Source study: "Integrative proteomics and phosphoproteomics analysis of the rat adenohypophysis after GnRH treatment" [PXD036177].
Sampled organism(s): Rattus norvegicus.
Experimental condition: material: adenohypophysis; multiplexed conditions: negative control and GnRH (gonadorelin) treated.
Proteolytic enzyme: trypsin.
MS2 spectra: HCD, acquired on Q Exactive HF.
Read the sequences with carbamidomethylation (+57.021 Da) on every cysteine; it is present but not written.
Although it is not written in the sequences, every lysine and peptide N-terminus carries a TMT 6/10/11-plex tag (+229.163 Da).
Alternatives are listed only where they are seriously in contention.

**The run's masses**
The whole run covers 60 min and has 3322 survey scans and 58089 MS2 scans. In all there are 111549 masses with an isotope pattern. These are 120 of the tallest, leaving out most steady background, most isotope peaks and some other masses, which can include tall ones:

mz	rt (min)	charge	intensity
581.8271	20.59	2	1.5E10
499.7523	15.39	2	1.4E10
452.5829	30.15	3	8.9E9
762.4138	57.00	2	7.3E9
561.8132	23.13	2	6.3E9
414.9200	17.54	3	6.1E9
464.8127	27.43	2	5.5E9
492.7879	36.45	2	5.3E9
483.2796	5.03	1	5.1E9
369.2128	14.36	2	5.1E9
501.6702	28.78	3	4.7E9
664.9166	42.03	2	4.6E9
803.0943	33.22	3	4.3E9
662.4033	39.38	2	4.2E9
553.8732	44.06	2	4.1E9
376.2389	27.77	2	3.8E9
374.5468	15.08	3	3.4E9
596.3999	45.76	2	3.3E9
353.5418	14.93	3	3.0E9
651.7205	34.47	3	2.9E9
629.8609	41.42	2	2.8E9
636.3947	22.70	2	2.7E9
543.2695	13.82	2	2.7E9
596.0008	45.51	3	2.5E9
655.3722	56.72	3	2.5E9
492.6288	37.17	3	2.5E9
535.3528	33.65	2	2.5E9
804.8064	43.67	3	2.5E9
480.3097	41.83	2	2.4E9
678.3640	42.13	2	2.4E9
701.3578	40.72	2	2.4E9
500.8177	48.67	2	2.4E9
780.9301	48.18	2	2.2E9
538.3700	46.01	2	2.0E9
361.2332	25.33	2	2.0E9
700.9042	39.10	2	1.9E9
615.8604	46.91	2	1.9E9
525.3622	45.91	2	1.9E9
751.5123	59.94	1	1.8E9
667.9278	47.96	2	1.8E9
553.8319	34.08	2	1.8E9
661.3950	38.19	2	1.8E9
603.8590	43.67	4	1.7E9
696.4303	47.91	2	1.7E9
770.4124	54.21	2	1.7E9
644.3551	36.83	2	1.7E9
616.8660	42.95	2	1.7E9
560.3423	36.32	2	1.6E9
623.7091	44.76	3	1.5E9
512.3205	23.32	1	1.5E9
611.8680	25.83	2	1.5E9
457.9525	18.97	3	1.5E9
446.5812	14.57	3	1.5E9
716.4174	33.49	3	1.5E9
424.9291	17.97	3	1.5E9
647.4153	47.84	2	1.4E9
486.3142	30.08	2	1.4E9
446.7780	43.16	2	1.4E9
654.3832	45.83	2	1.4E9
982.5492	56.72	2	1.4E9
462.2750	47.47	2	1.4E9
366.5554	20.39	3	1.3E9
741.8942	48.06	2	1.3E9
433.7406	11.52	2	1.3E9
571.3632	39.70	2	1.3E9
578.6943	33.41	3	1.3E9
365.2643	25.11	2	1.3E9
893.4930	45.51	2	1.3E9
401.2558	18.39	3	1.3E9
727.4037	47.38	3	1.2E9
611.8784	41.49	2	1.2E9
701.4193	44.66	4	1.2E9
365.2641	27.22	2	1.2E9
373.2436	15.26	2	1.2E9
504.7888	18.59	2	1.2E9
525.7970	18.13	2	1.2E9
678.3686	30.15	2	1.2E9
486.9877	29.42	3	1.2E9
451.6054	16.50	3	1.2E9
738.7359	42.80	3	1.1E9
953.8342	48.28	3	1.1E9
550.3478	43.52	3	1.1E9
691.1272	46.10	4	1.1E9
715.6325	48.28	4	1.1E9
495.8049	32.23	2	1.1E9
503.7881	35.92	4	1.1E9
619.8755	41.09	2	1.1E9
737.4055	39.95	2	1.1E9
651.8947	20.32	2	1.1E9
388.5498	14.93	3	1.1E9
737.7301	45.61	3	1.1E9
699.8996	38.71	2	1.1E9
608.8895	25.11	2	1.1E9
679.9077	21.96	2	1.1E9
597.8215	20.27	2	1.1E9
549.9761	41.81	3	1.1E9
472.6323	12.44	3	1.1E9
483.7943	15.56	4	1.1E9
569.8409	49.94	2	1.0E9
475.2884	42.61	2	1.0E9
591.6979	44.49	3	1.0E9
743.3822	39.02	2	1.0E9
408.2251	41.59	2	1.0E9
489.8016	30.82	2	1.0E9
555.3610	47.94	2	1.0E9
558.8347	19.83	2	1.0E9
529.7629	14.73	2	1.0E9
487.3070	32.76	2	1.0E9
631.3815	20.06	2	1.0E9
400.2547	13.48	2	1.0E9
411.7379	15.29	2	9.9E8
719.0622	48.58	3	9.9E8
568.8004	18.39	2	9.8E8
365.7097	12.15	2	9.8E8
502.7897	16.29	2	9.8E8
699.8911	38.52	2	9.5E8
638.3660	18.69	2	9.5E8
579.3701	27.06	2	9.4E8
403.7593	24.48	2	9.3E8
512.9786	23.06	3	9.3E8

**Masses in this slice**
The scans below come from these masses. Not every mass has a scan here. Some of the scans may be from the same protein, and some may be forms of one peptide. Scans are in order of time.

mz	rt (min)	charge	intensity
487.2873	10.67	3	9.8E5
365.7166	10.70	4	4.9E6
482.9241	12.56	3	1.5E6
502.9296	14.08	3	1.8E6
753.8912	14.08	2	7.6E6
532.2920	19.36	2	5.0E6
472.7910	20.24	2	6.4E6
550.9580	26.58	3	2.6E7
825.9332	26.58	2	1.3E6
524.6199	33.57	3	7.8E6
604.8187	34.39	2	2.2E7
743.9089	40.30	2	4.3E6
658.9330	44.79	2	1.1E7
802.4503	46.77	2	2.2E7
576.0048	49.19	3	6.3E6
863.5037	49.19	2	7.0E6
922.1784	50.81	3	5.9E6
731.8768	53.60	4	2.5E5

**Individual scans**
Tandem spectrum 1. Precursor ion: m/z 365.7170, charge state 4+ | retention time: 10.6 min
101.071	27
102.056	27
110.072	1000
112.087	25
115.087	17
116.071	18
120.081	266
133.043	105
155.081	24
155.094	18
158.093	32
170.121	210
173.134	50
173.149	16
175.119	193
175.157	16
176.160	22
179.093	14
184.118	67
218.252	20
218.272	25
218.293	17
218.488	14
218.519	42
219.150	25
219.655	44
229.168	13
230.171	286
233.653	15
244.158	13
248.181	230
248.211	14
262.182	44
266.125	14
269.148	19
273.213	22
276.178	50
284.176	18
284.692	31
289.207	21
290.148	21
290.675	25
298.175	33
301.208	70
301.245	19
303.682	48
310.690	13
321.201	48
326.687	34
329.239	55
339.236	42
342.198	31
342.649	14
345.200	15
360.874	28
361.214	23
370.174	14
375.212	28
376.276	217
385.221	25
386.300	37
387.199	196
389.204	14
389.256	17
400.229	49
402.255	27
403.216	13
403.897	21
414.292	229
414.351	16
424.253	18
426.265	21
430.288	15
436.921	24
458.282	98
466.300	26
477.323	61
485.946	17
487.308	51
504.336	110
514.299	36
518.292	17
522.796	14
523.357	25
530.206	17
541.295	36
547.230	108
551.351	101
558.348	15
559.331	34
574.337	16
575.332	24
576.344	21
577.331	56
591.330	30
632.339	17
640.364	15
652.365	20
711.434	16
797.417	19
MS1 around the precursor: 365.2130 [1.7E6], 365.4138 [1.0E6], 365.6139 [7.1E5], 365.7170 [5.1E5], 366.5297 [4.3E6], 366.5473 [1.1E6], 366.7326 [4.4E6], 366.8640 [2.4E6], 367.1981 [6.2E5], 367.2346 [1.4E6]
Proposed sequence: VEHGPPHTK
Est. probability: 0.99
Fragment annotation: {"376.28": "y(1)+", "477.32": "y(2)+", "711.43": "y(4)+", "329.24": "b(1)+", "458.28": "b(2)+", "298.18": "b(3)++", "652.37": "b(4)+", "326.69": "b(4)++", "375.21": "b(5)++", "424.25": "y(6)-H2O++", "577.33": "b(3)-H2O+", "301.25": "a(1)+", "430.29": "a(2)+", "361.21": "prec-H2O++++", "102.06": "E immonium", "110.07": "H immonium", "230.17": "cleaved tag"}

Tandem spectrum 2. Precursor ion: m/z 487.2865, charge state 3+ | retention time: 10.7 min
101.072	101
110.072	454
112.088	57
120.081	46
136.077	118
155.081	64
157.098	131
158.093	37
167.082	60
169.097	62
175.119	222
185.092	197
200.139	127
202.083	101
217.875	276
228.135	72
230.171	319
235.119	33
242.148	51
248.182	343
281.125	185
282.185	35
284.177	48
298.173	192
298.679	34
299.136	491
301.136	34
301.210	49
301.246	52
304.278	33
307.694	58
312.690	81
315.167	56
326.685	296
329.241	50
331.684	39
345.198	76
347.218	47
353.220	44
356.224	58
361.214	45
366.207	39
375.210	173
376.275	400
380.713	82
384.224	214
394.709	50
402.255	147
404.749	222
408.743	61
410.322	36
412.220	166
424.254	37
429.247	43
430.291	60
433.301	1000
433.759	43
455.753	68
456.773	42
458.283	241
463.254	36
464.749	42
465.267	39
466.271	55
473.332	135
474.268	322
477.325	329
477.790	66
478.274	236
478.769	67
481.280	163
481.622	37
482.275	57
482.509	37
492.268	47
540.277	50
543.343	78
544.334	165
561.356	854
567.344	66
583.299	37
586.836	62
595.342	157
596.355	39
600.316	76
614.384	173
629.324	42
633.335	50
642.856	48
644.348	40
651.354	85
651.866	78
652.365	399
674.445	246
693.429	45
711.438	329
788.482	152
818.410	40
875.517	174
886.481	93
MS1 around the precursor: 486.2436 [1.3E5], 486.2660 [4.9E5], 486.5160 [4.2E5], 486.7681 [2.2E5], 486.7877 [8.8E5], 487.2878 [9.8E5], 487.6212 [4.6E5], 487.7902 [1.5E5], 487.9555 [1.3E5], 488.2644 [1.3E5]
Same neutral mass as scan 1, in a different charge state and at about the same time. The peaks in common include that scan's b(2)+, b(3)++, b(4)+, b(4)++, b(5)++, y(1)+, y(2)+ and y(4)+.
Proposed sequence: VEHGPPHTK
Est. probability: 0.99
Fragment annotation: {"376.28": "y(1)+", "477.33": "y(2)+", "614.38": "y(3)+", "307.69": "y(3)++", "711.44": "y(4)+", "356.22": "y(4)++", "404.75": "y(5)++", "329.24": "b(1)+", "458.28": "b(2)+", "595.34": "b(3)+", "298.17": "b(3)++", "652.37": "b(4)+", "326.69": "b(4)++", "375.21": "b(5)++", "492.27": "b(7)++", "693.43": "y(4)-H2O+", "347.22": "y(4)-H2O++", "424.25": "y(6)-H2O++", "366.21": "b(5)-H2O++", "301.25": "a(1)+", "430.29": "a(2)+", "567.34": "a(3)+", "481.28": "prec-H2O+++", "110.07": "H immonium", "230.17": "cleaved tag"}

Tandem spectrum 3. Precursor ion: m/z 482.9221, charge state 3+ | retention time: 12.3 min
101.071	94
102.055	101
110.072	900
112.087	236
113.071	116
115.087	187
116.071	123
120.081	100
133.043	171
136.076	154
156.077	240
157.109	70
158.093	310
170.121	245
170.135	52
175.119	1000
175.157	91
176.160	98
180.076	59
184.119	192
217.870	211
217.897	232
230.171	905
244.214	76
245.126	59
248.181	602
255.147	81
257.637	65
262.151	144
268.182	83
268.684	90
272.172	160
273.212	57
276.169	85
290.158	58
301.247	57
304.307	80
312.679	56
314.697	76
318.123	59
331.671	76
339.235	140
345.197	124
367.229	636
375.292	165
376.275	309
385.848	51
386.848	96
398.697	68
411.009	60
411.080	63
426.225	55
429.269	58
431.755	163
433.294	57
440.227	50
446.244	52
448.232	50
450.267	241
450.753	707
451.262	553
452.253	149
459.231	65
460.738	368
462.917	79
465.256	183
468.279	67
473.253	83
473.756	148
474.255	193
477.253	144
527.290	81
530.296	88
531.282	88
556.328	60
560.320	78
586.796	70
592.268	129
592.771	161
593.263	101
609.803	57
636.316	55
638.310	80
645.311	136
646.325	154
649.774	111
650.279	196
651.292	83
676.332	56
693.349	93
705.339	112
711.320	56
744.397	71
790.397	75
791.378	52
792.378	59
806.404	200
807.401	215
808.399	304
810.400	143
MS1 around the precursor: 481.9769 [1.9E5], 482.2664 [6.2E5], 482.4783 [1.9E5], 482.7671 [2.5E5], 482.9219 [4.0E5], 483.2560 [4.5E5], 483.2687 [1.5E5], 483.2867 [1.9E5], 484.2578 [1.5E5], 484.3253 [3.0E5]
Proposed sequence: HYCESLRPR
Est. probability: 0.35
Fragment annotation: {"175.12": "y(1)+", "272.17": "y(2)+", "314.70": "y(5)++", "459.23": "y(7)++", "367.23": "b(1)+", "184.12": "b(1)++", "530.30": "b(2)+", "157.11": "y(1)-H2O+", "158.09": "y(1)-NH3+", "255.15": "y(2)-NH3+", "339.24": "a(1)+", "477.25": "prec-NH3+++", "102.06": "E immonium", "110.07": "H immonium", "112.09": "R-NH3 immonium", "133.04": "C(cam) immonium", "136.08": "Y immonium", "230.17": "cleaved tag"}

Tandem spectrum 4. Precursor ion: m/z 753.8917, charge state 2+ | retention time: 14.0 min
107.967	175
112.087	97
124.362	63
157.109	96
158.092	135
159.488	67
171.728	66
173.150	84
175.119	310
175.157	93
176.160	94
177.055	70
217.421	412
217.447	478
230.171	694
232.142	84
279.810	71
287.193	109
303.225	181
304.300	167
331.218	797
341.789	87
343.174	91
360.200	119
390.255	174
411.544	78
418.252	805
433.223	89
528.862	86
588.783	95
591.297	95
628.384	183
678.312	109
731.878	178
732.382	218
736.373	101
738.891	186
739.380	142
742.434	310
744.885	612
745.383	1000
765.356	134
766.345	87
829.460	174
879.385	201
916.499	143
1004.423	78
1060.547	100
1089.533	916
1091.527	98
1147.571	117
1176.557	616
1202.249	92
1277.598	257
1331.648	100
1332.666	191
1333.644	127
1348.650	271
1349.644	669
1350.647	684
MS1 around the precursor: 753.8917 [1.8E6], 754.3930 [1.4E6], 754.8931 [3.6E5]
Proposed sequence: TSPLNSSGSSQGR
Est. probability: 0.99
Fragment annotation: {"175.12": "y(1)+", "232.14": "y(2)+", "360.20": "y(3)+", "678.31": "y(7)+", "765.36": "y(8)+", "879.39": "y(9)+", "1089.53": "y(11)+", "1176.56": "y(12)+", "588.78": "y(12)++", "331.22": "b(1)+", "418.25": "b(2)+", "628.38": "b(4)+", "742.43": "b(5)+", "829.46": "b(6)+", "916.50": "b(7)+", "1060.55": "b(9)+", "1147.57": "b(10)+", "1332.67": "b(12)+", "157.11": "y(1)-H2O+", "158.09": "y(1)-NH3+", "343.17": "y(3)-NH3+", "303.23": "a(1)+", "390.26": "a(2)+", "744.89": "prec-H2O++", "745.38": "prec-NH3++", "112.09": "R-NH3 immonium", "230.17": "cleaved tag"}

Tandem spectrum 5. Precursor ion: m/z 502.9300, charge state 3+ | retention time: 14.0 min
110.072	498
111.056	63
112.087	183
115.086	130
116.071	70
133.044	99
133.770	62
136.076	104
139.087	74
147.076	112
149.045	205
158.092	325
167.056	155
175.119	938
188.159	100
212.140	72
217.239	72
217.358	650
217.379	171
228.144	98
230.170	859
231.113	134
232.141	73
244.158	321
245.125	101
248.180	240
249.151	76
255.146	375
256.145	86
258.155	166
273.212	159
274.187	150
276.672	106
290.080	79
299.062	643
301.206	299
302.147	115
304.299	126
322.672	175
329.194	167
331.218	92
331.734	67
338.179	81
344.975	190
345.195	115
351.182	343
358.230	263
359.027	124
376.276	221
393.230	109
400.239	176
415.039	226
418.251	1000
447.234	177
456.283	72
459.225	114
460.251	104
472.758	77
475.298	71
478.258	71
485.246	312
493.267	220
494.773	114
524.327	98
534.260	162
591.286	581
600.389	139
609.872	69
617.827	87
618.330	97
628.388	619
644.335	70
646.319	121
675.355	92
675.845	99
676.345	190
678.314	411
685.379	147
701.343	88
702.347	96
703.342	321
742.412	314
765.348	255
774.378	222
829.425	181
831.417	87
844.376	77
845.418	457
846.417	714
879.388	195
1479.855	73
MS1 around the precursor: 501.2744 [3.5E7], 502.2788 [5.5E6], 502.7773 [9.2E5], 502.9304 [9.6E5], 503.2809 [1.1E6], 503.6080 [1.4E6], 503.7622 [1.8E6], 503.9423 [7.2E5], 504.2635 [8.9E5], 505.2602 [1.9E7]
Same neutral mass as scan 4, at another charge and at about the same time. Shared peaks include scan 4's b(1)+, b(2)+, b(4)+, y(1)+, y(2)+, y(7)+, y(8)+ and y(9)+.
Proposed sequence: TSPLNSSGSSQGR
Est. probability: 0.99
Fragment annotation: {"175.12": "y(1)+", "232.14": "y(2)+", "447.23": "y(4)+", "534.26": "y(5)+", "591.29": "y(6)+", "678.31": "y(7)+", "765.35": "y(8)+", "879.39": "y(9)+", "331.22": "b(1)+", "418.25": "b(2)+", "628.39": "b(4)+", "158.09": "y(1)-NH3+", "400.24": "b(2)-H2O+", "600.39": "a(4)+", "112.09": "R-NH3 immonium", "230.17": "cleaved tag"}

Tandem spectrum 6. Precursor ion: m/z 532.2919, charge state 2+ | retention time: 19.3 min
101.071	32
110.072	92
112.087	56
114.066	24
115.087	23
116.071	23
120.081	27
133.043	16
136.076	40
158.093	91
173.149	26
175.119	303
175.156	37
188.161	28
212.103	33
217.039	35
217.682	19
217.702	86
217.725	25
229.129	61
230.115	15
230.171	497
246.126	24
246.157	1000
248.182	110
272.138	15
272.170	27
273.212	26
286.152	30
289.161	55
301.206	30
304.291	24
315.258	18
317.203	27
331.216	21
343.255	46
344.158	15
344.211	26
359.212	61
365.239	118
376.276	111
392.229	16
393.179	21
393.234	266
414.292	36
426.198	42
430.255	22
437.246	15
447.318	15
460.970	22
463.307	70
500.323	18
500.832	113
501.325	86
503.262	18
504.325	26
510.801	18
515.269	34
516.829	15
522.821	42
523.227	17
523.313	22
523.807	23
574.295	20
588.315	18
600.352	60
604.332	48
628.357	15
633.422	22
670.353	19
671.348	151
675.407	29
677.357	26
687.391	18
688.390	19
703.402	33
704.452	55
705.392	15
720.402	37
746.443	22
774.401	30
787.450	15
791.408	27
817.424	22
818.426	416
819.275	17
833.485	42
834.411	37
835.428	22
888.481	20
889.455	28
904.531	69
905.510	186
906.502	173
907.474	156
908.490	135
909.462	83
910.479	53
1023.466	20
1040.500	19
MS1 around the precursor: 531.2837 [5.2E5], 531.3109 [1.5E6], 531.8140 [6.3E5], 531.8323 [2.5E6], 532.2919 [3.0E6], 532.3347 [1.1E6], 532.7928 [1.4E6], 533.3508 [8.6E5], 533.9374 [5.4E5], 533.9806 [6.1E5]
Proposed sequence: YPNVDAR
Est. probability: 0.95
Fragment annotation: {"175.12": "y(1)+", "246.16": "y(2)+", "574.30": "y(5)+", "671.35": "y(6)+", "393.23": "b(1)+", "604.33": "b(3)+", "703.40": "b(4)+", "818.43": "b(5)+", "889.46": "b(6)+", "158.09": "y(1)-NH3+", "229.13": "y(2)-NH3+", "344.16": "y(3)-NH3+", "365.24": "a(1)+", "675.41": "a(4)+", "426.20": "int PNVD", "112.09": "R-NH3 immonium", "136.08": "Y immonium", "230.17": "cleaved tag"}

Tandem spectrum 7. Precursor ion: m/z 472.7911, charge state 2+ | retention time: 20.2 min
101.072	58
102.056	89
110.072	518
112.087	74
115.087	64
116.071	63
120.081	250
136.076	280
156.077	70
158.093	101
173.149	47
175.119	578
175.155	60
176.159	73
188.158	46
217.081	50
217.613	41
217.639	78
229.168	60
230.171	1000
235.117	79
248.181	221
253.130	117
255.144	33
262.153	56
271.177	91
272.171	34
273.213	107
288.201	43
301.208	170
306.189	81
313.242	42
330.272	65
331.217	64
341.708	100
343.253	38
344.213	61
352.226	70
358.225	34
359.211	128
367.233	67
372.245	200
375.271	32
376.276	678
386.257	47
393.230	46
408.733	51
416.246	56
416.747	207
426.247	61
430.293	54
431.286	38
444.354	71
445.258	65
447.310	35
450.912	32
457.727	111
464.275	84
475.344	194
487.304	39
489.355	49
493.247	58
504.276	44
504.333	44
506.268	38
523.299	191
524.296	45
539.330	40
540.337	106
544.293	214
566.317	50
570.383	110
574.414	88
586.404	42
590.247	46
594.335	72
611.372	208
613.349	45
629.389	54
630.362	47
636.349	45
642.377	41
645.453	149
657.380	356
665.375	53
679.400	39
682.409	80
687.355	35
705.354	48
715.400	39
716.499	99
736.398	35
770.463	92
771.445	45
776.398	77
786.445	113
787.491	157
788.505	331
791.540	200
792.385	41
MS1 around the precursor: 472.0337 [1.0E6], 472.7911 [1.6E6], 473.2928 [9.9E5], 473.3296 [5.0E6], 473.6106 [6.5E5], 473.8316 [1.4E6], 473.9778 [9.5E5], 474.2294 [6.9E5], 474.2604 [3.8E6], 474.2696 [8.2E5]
Proposed sequence: AAGDLLR
Est. probability: 0.50
Fragment annotation: {"175.12": "y(1)+", "288.20": "y(2)+", "301.21": "b(1)+", "372.25": "b(2)+", "544.29": "b(4)+", "657.38": "b(5)+", "770.46": "b(6)+", "158.09": "y(1)-NH3+", "271.18": "y(2)-NH3+", "273.21": "a(1)+", "464.28": "prec-NH3++", "112.09": "R-NH3 immonium", "230.17": "cleaved tag"}
Likely co-fragmented peptide: AAPAAAAAAPPGPR (3+, m/z 473.28): y(2)+ 272.17, y(4)+ 426.25, y(5)+ 523.30, b(4)+ 540.34, y(6)+ 594.34, b(5)+ 611.37, y(7)+ 665.38, b(6)+ 682.41

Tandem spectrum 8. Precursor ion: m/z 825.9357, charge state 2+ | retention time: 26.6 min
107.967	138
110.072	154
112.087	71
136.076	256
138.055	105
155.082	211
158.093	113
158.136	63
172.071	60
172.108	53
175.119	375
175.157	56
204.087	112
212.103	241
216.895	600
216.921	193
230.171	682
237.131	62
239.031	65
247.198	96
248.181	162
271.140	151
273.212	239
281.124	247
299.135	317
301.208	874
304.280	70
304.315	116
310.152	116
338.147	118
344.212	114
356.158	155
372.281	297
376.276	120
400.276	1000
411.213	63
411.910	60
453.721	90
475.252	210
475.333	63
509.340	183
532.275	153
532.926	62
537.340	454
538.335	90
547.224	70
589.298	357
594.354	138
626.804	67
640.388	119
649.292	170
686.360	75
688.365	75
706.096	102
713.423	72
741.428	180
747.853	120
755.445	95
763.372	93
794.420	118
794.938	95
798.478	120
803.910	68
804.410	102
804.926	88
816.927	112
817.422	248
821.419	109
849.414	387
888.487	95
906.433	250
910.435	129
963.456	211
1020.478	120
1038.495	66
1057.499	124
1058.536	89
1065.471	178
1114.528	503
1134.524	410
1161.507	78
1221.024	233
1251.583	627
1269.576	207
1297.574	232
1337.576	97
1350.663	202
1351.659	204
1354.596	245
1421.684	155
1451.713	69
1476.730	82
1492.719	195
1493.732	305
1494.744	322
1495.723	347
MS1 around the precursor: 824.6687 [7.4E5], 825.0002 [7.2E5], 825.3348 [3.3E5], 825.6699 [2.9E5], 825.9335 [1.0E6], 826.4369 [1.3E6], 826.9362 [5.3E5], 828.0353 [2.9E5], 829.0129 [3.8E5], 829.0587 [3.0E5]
Proposed sequence: AVHGFFTSNNATR
Est. probability: 0.99
Fragment annotation: {"175.12": "y(1)+", "763.37": "y(7)+", "910.44": "y(8)+", "1057.50": "y(9)+", "1114.53": "y(10)+", "1251.58": "y(11)+", "1350.66": "y(12)+", "301.21": "b(1)+", "400.28": "b(2)+", "537.34": "b(3)+", "594.35": "b(4)+", "741.43": "b(5)+", "888.49": "b(6)+", "688.37": "b(11)++", "1476.73": "b(12)+", "158.09": "y(1)-NH3+", "273.21": "a(1)+", "372.28": "a(2)+", "509.34": "a(3)+", "816.93": "prec-H2O++", "817.42": "prec-NH3++", "110.07": "H immonium", "112.09": "R-NH3 immonium", "230.17": "cleaved tag", "1351.66": "y(12)+ isotope"}

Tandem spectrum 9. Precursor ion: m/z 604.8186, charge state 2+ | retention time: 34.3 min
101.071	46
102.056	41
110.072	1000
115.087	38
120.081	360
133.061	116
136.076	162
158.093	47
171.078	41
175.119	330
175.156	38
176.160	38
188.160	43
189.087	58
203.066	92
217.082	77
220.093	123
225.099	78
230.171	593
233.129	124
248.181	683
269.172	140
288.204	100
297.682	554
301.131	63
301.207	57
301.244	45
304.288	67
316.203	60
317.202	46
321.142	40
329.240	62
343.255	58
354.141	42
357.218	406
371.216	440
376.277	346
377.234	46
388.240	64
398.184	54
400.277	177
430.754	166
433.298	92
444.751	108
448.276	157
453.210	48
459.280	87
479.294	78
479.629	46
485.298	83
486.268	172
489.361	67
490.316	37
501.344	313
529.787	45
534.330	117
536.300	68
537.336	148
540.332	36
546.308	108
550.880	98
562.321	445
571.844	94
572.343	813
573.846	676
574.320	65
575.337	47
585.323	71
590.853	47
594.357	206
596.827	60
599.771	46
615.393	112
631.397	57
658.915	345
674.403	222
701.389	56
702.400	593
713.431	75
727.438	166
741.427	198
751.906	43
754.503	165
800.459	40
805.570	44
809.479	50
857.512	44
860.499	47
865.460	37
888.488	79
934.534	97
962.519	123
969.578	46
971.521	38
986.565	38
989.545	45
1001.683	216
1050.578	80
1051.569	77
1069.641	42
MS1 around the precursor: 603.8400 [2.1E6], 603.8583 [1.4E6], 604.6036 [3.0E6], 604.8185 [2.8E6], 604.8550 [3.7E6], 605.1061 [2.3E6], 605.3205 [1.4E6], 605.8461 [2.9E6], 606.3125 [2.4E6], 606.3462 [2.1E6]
Compared with scan 8, the neutral mass is about 442.23 Da lighter. Shared peaks include that scan's b(1)+, b(2)+, b(3)+, b(4)+, b(5)+ and b(6)+. Shifted by that mass: scan 8's y(7)+ to 321.14 (y(3)+ here).
Proposed sequence: AVHGFFTSN
Est. probability: 0.99
Fragment annotation: {"133.06": "y(1)+", "220.09": "y(2)+", "321.14": "y(3)+", "301.21": "b(1)+", "400.28": "b(2)+", "537.34": "b(3)+", "594.36": "b(4)+", "297.68": "b(4)++", "741.43": "b(5)+", "371.22": "b(5)++", "888.49": "b(6)+", "444.75": "b(6)++", "989.55": "b(7)+", "203.07": "y(2)-NH3+", "486.27": "b(7)-H2O++", "529.79": "b(8)-H2O++", "713.43": "a(5)+", "860.50": "a(6)+", "110.07": "H immonium", "120.08": "F immonium", "230.17": "cleaved tag"}

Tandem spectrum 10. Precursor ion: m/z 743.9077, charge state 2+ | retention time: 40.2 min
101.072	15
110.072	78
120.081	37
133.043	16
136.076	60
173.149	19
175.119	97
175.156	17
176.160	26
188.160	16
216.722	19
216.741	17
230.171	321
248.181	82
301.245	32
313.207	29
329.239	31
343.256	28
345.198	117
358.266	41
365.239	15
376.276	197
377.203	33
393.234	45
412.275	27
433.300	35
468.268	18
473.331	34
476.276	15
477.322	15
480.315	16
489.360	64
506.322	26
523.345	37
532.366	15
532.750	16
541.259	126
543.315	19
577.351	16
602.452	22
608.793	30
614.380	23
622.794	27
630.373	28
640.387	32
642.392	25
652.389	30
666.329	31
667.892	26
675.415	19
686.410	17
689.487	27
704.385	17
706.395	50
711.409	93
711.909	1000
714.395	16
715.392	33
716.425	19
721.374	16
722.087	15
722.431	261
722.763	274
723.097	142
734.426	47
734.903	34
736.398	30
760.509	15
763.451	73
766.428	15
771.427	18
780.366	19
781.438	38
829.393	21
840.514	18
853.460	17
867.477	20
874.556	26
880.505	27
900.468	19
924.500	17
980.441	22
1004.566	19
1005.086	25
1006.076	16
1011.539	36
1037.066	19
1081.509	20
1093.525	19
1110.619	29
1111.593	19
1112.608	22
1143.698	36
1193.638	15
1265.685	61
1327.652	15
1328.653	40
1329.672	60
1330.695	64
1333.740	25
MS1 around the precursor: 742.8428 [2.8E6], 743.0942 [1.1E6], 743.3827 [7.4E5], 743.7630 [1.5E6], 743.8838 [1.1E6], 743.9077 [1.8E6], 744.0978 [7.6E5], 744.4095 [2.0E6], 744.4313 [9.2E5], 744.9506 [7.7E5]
Proposed sequence: M[Oxidation]VMVEEFK
Est. probability: 0.90
Fragment annotation: {"376.28": "y(1)+", "523.35": "y(2)+", "652.39": "y(3)+", "781.44": "y(4)+", "880.51": "y(5)+", "1011.54": "y(6)+", "1110.62": "y(7)+", "377.20": "b(1)+", "476.28": "b(2)+", "706.40": "b(4)+", "358.27": "y(1)-H2O+", "506.32": "y(2)-NH3+", "412.28": "b(2)-CH4SO+", "543.32": "b(3)-CH4SO+", "771.43": "b(5)-CH4SO+", "900.47": "b(6)-CH4SO+", "1093.53": "b(7)-H2O+", "711.91": "prec-CH4SO++", "734.90": "prec-H2O++", "120.08": "F immonium", "230.17": "cleaved tag"}

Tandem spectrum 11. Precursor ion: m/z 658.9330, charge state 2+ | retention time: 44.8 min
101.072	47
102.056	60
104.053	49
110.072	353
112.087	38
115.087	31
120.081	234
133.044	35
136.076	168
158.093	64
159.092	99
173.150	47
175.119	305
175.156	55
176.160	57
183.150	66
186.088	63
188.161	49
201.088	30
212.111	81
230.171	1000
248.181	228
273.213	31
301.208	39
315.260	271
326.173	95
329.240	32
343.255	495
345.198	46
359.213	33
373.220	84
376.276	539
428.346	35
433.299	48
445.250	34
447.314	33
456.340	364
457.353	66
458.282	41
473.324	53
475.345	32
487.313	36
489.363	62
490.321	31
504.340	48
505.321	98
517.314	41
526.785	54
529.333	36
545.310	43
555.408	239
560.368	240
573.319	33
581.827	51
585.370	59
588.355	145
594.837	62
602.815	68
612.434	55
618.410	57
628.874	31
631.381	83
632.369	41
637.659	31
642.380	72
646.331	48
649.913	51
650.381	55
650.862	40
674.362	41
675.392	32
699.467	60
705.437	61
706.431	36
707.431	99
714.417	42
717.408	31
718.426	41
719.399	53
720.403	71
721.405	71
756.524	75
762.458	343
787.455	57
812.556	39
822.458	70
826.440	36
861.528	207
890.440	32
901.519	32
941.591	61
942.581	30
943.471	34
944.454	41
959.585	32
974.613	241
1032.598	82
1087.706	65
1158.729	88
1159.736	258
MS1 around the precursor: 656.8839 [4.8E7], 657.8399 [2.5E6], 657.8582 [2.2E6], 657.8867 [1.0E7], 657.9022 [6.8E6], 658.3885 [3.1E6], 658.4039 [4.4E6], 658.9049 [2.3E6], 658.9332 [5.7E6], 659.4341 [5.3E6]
Proposed sequence: ILVGSLEK
Est. probability: 0.99
Fragment annotation: {"376.28": "y(1)+", "505.32": "y(2)+", "618.41": "y(3)+", "705.44": "y(4)+", "762.46": "y(5)+", "861.53": "y(6)+", "974.61": "y(7)+", "343.26": "b(1)+", "456.34": "b(2)+", "555.41": "b(3)+", "612.43": "b(4)+", "699.47": "b(5)+", "812.56": "b(6)+", "941.59": "b(7)+", "487.31": "y(2)-H2O+", "373.22": "y(5)-NH3++", "315.26": "a(1)+", "428.35": "a(2)+", "102.06": "E immonium", "230.17": "cleaved tag"}

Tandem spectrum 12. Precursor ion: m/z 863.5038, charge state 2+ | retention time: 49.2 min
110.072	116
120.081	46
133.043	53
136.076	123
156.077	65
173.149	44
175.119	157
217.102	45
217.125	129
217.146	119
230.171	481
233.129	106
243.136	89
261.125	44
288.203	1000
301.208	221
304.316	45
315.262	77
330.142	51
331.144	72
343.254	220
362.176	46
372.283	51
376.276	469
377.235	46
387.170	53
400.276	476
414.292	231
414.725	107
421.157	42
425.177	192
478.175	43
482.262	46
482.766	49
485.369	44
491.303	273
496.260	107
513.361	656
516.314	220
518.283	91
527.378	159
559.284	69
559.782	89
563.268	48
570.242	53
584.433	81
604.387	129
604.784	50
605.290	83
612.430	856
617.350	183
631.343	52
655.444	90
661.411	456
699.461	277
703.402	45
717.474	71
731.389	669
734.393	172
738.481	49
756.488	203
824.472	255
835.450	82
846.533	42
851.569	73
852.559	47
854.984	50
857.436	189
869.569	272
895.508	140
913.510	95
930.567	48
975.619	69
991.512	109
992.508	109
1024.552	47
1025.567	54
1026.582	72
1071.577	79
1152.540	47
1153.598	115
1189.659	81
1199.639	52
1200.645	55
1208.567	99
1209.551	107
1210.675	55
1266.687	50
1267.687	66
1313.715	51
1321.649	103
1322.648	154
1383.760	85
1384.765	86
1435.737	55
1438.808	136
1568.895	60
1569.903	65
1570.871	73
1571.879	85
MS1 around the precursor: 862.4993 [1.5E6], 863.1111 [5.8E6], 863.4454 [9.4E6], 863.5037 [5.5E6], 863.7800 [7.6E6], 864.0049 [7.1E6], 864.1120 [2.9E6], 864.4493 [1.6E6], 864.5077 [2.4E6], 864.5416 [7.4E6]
Proposed sequence: LALQTIPEDLDLR
Est. probability: 0.99
Fragment annotation: {"175.12": "y(1)+", "288.20": "y(2)+", "516.31": "y(4)+", "631.34": "y(5)+", "857.44": "y(7)+", "1071.58": "y(9)+", "1199.64": "y(10)+", "1383.76": "y(12)+", "343.25": "b(1)+", "414.29": "b(2)+", "527.38": "b(3)+", "655.44": "b(4)+", "756.49": "b(5)+", "869.57": "b(6)+", "1210.68": "b(9)+", "1438.81": "b(11)+", "738.48": "b(5)-H2O+", "851.57": "b(6)-H2O+", "315.26": "a(1)+", "854.98": "prec-NH3++", "570.24": "int PEDLD", "230.17": "cleaved tag", "1200.65": "y(10)+ isotope", "1384.77": "y(12)+ isotope"}

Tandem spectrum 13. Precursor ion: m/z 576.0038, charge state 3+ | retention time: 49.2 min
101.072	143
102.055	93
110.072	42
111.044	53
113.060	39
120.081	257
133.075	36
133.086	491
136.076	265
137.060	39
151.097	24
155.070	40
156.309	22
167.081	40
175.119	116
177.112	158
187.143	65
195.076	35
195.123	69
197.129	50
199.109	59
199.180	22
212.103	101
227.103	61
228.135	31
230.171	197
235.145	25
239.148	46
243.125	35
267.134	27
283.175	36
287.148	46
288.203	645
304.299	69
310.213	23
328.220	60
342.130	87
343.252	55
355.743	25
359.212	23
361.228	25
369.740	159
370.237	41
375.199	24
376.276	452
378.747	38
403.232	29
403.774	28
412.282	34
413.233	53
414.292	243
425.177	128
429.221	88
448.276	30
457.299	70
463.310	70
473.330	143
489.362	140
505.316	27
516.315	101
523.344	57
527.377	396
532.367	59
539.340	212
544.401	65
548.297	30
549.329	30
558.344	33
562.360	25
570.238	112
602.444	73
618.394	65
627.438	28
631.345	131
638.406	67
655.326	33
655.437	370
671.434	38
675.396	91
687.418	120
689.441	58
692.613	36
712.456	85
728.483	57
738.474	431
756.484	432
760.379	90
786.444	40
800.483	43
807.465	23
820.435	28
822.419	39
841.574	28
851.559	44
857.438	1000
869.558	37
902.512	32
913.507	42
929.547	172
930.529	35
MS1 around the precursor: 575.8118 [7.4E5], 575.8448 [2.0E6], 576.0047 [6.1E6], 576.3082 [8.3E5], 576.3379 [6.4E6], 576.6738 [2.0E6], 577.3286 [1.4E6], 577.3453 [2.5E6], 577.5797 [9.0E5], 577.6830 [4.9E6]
Same neutral mass as scan 12, in a different charge state and at about the same time. Shared peaks include that scan's b(4)+, b(5)+, b(6)+, y(1)+, y(2)+, y(4)+, y(5)+ and y(7)+.
Proposed sequence: LALQTIPEDLDLR
Est. probability: 0.99
Fragment annotation: {"175.12": "y(1)+", "288.20": "y(2)+", "403.23": "y(3)+", "516.32": "y(4)+", "631.35": "y(5)+", "760.38": "y(6)+", "857.44": "y(7)+", "429.22": "y(7)++", "343.25": "b(1)+", "414.29": "b(2)+", "527.38": "b(3)+", "655.44": "b(4)+", "756.48": "b(5)+", "869.56": "b(6)+", "638.41": "b(4)-NH3+", "738.47": "b(5)-H2O+", "851.56": "b(6)-H2O+", "627.44": "a(4)+", "728.48": "a(5)+", "841.57": "a(6)+", "199.11": "int PE-CO", "227.10": "int PE", "342.13": "int PED", "570.24": "int PEDLD", "101.07": "Q immonium", "102.06": "E immonium", "230.17": "cleaved tag"}

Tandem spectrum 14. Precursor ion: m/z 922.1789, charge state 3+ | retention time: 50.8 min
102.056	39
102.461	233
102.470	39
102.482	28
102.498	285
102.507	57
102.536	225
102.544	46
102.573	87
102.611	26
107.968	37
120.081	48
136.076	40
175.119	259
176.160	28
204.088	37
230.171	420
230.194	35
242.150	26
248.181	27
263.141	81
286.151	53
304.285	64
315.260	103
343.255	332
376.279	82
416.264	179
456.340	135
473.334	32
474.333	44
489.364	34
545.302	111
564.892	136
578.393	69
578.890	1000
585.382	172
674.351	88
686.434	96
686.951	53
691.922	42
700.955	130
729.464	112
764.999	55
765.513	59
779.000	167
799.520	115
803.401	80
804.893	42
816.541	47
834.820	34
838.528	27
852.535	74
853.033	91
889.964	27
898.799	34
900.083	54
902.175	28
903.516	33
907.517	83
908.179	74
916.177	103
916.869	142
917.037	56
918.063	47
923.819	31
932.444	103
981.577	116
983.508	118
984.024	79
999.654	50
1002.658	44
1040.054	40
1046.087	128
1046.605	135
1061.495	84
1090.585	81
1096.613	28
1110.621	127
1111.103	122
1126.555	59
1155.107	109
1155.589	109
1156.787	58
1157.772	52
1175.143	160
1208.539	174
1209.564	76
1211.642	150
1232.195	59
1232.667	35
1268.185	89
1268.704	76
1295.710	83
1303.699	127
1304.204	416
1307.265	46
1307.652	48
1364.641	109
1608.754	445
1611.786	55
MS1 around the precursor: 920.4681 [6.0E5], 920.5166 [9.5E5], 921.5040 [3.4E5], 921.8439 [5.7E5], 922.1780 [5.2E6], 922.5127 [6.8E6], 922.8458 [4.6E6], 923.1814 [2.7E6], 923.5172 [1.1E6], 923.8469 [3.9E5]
Proposed sequence: LIETLKPFGVFEEEEELQR
Est. probability: 0.99
Fragment annotation: {"175.12": "y(1)+", "416.26": "y(3)+", "545.30": "y(4)+", "674.35": "y(5)+", "803.40": "y(6)+", "932.44": "y(7)+", "1061.50": "y(8)+", "1208.54": "y(9)+", "1364.64": "y(11)+", "1608.75": "y(13)+", "804.89": "y(13)++", "983.51": "y(14)++", "1040.05": "y(15)++", "1090.59": "y(16)++", "1155.11": "y(17)++", "1211.64": "y(18)++", "343.26": "b(1)+", "456.34": "b(2)+", "585.38": "b(3)+", "686.43": "b(4)+", "799.52": "b(5)+", "1156.79": "b(6)+", "578.89": "b(6)++", "700.96": "b(8)++", "729.46": "b(9)++", "779.00": "b(10)++", "852.54": "b(11)++", "917.04": "b(12)++", "981.58": "b(13)++", "1046.09": "b(14)++", "1110.62": "b(15)++", "1175.14": "b(16)++", "1295.71": "b(18)++", "286.15": "y(2)-NH3+", "315.26": "a(1)+", "916.18": "prec-H2O+++", "242.15": "int LQ", "102.06": "E immonium", "120.08": "F immonium", "230.17": "cleaved tag", "853.03": "b(11)++ isotope"}

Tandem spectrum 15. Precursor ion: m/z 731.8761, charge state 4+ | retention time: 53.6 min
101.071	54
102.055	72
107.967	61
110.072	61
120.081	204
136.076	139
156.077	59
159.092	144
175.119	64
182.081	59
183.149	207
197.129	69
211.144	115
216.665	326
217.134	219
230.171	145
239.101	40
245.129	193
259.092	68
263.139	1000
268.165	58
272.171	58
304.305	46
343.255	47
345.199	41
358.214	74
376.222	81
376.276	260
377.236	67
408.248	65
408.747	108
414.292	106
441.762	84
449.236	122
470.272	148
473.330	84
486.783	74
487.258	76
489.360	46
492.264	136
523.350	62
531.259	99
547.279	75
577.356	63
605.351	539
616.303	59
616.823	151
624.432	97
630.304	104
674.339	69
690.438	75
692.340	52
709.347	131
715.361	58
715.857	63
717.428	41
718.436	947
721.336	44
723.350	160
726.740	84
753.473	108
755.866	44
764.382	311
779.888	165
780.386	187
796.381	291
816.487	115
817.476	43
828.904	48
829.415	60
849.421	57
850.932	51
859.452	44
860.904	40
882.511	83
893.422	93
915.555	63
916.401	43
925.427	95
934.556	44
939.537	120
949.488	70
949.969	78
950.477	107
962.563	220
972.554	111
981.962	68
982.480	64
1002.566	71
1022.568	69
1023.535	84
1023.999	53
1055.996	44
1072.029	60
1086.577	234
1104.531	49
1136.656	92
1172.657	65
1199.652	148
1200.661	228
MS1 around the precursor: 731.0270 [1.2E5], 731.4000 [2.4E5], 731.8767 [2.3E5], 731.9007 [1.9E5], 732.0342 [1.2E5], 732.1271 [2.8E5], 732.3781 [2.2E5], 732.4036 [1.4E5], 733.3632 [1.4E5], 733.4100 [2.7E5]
Proposed sequence: DFLLPFLEEPM[Oxidation]DTEADLQFRPR
Est. probability: 0.99
Fragment annotation: {"175.12": "y(1)+", "272.17": "y(2)+", "816.49": "y(6)+", "408.75": "y(6)++", "616.82": "y(10)++", "674.34": "y(11)++", "796.38": "y(13)++", "531.26": "y(13)+++", "860.90": "y(14)++", "925.43": "y(15)++", "981.96": "y(16)++", "345.20": "b(1)+", "492.26": "b(2)+", "605.35": "b(3)+", "718.44": "b(4)+", "962.56": "b(6)+", "764.38": "y(13)-CH4SO++", "828.90": "y(14)-CH4SO++", "893.42": "y(15)-CH4SO++", "949.97": "y(16)-CH4SO++", "577.36": "a(3)+", "690.44": "a(4)+", "358.21": "int LPF", "487.26": "int PFLE", "616.30": "int PFLEE", "101.07": "Q immonium", "102.06": "E immonium", "120.08": "F immonium", "230.17": "cleaved tag", "950.48": "y(16)-CH4SO++ isotope"}

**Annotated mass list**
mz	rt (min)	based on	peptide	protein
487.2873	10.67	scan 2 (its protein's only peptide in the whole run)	VEHGPPHTK	Slc12a7 (rests on one peptide)
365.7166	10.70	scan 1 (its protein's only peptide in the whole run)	VEHGPPHTK	Slc12a7 (rests on one peptide)
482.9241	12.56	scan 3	HYCESLRPR (only a guess)	Lmcd1, if the peptide is right
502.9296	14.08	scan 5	TSPLNSSGSSQGR	Papola
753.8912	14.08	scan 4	TSPLNSSGSSQGR	Papola
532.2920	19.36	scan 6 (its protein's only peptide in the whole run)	YPNVDAR	Ugcg (rests on one peptide)
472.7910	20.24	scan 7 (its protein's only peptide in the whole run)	AAGDLLR (only a guess)	Dlgap5, if the peptide is right (rests on one peptide)
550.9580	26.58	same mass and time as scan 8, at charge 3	AVHGFFTSNNATR	Psmd3
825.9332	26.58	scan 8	AVHGFFTSNNATR	Psmd3
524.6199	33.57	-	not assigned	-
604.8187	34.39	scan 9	AVHGFFTSN	Psmd3
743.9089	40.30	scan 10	M[Oxidation]VMVEEFK	Papola
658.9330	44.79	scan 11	ILVGSLEK	Papola
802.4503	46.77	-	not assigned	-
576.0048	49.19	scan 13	LALQTIPEDLDLR	Papola
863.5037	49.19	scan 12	LALQTIPEDLDLR	Papola
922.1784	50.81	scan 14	LIETLKPFGVFEEEEELQR	Papola
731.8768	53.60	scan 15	DFLLPFLEEPM[Oxidation]DTEADLQFRPR	Psmd3

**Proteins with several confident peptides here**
- Scans 4, 5, 10, 11, 12, 13 and 14: 5 peptides of Poly(A) polymerase (Papola, A0A8I6A6U9). These scans cover residues 57-75, 188-200, 350-357, 415-422 and 559-571 of its 754 residues.
- Scans 8, 9 and 15: 3 peptides of 26S proteasome non-ATPase regulatory subunit 3 (Psmd3, A6HIT6). These scans cover residues 112-146 of its 530 residues.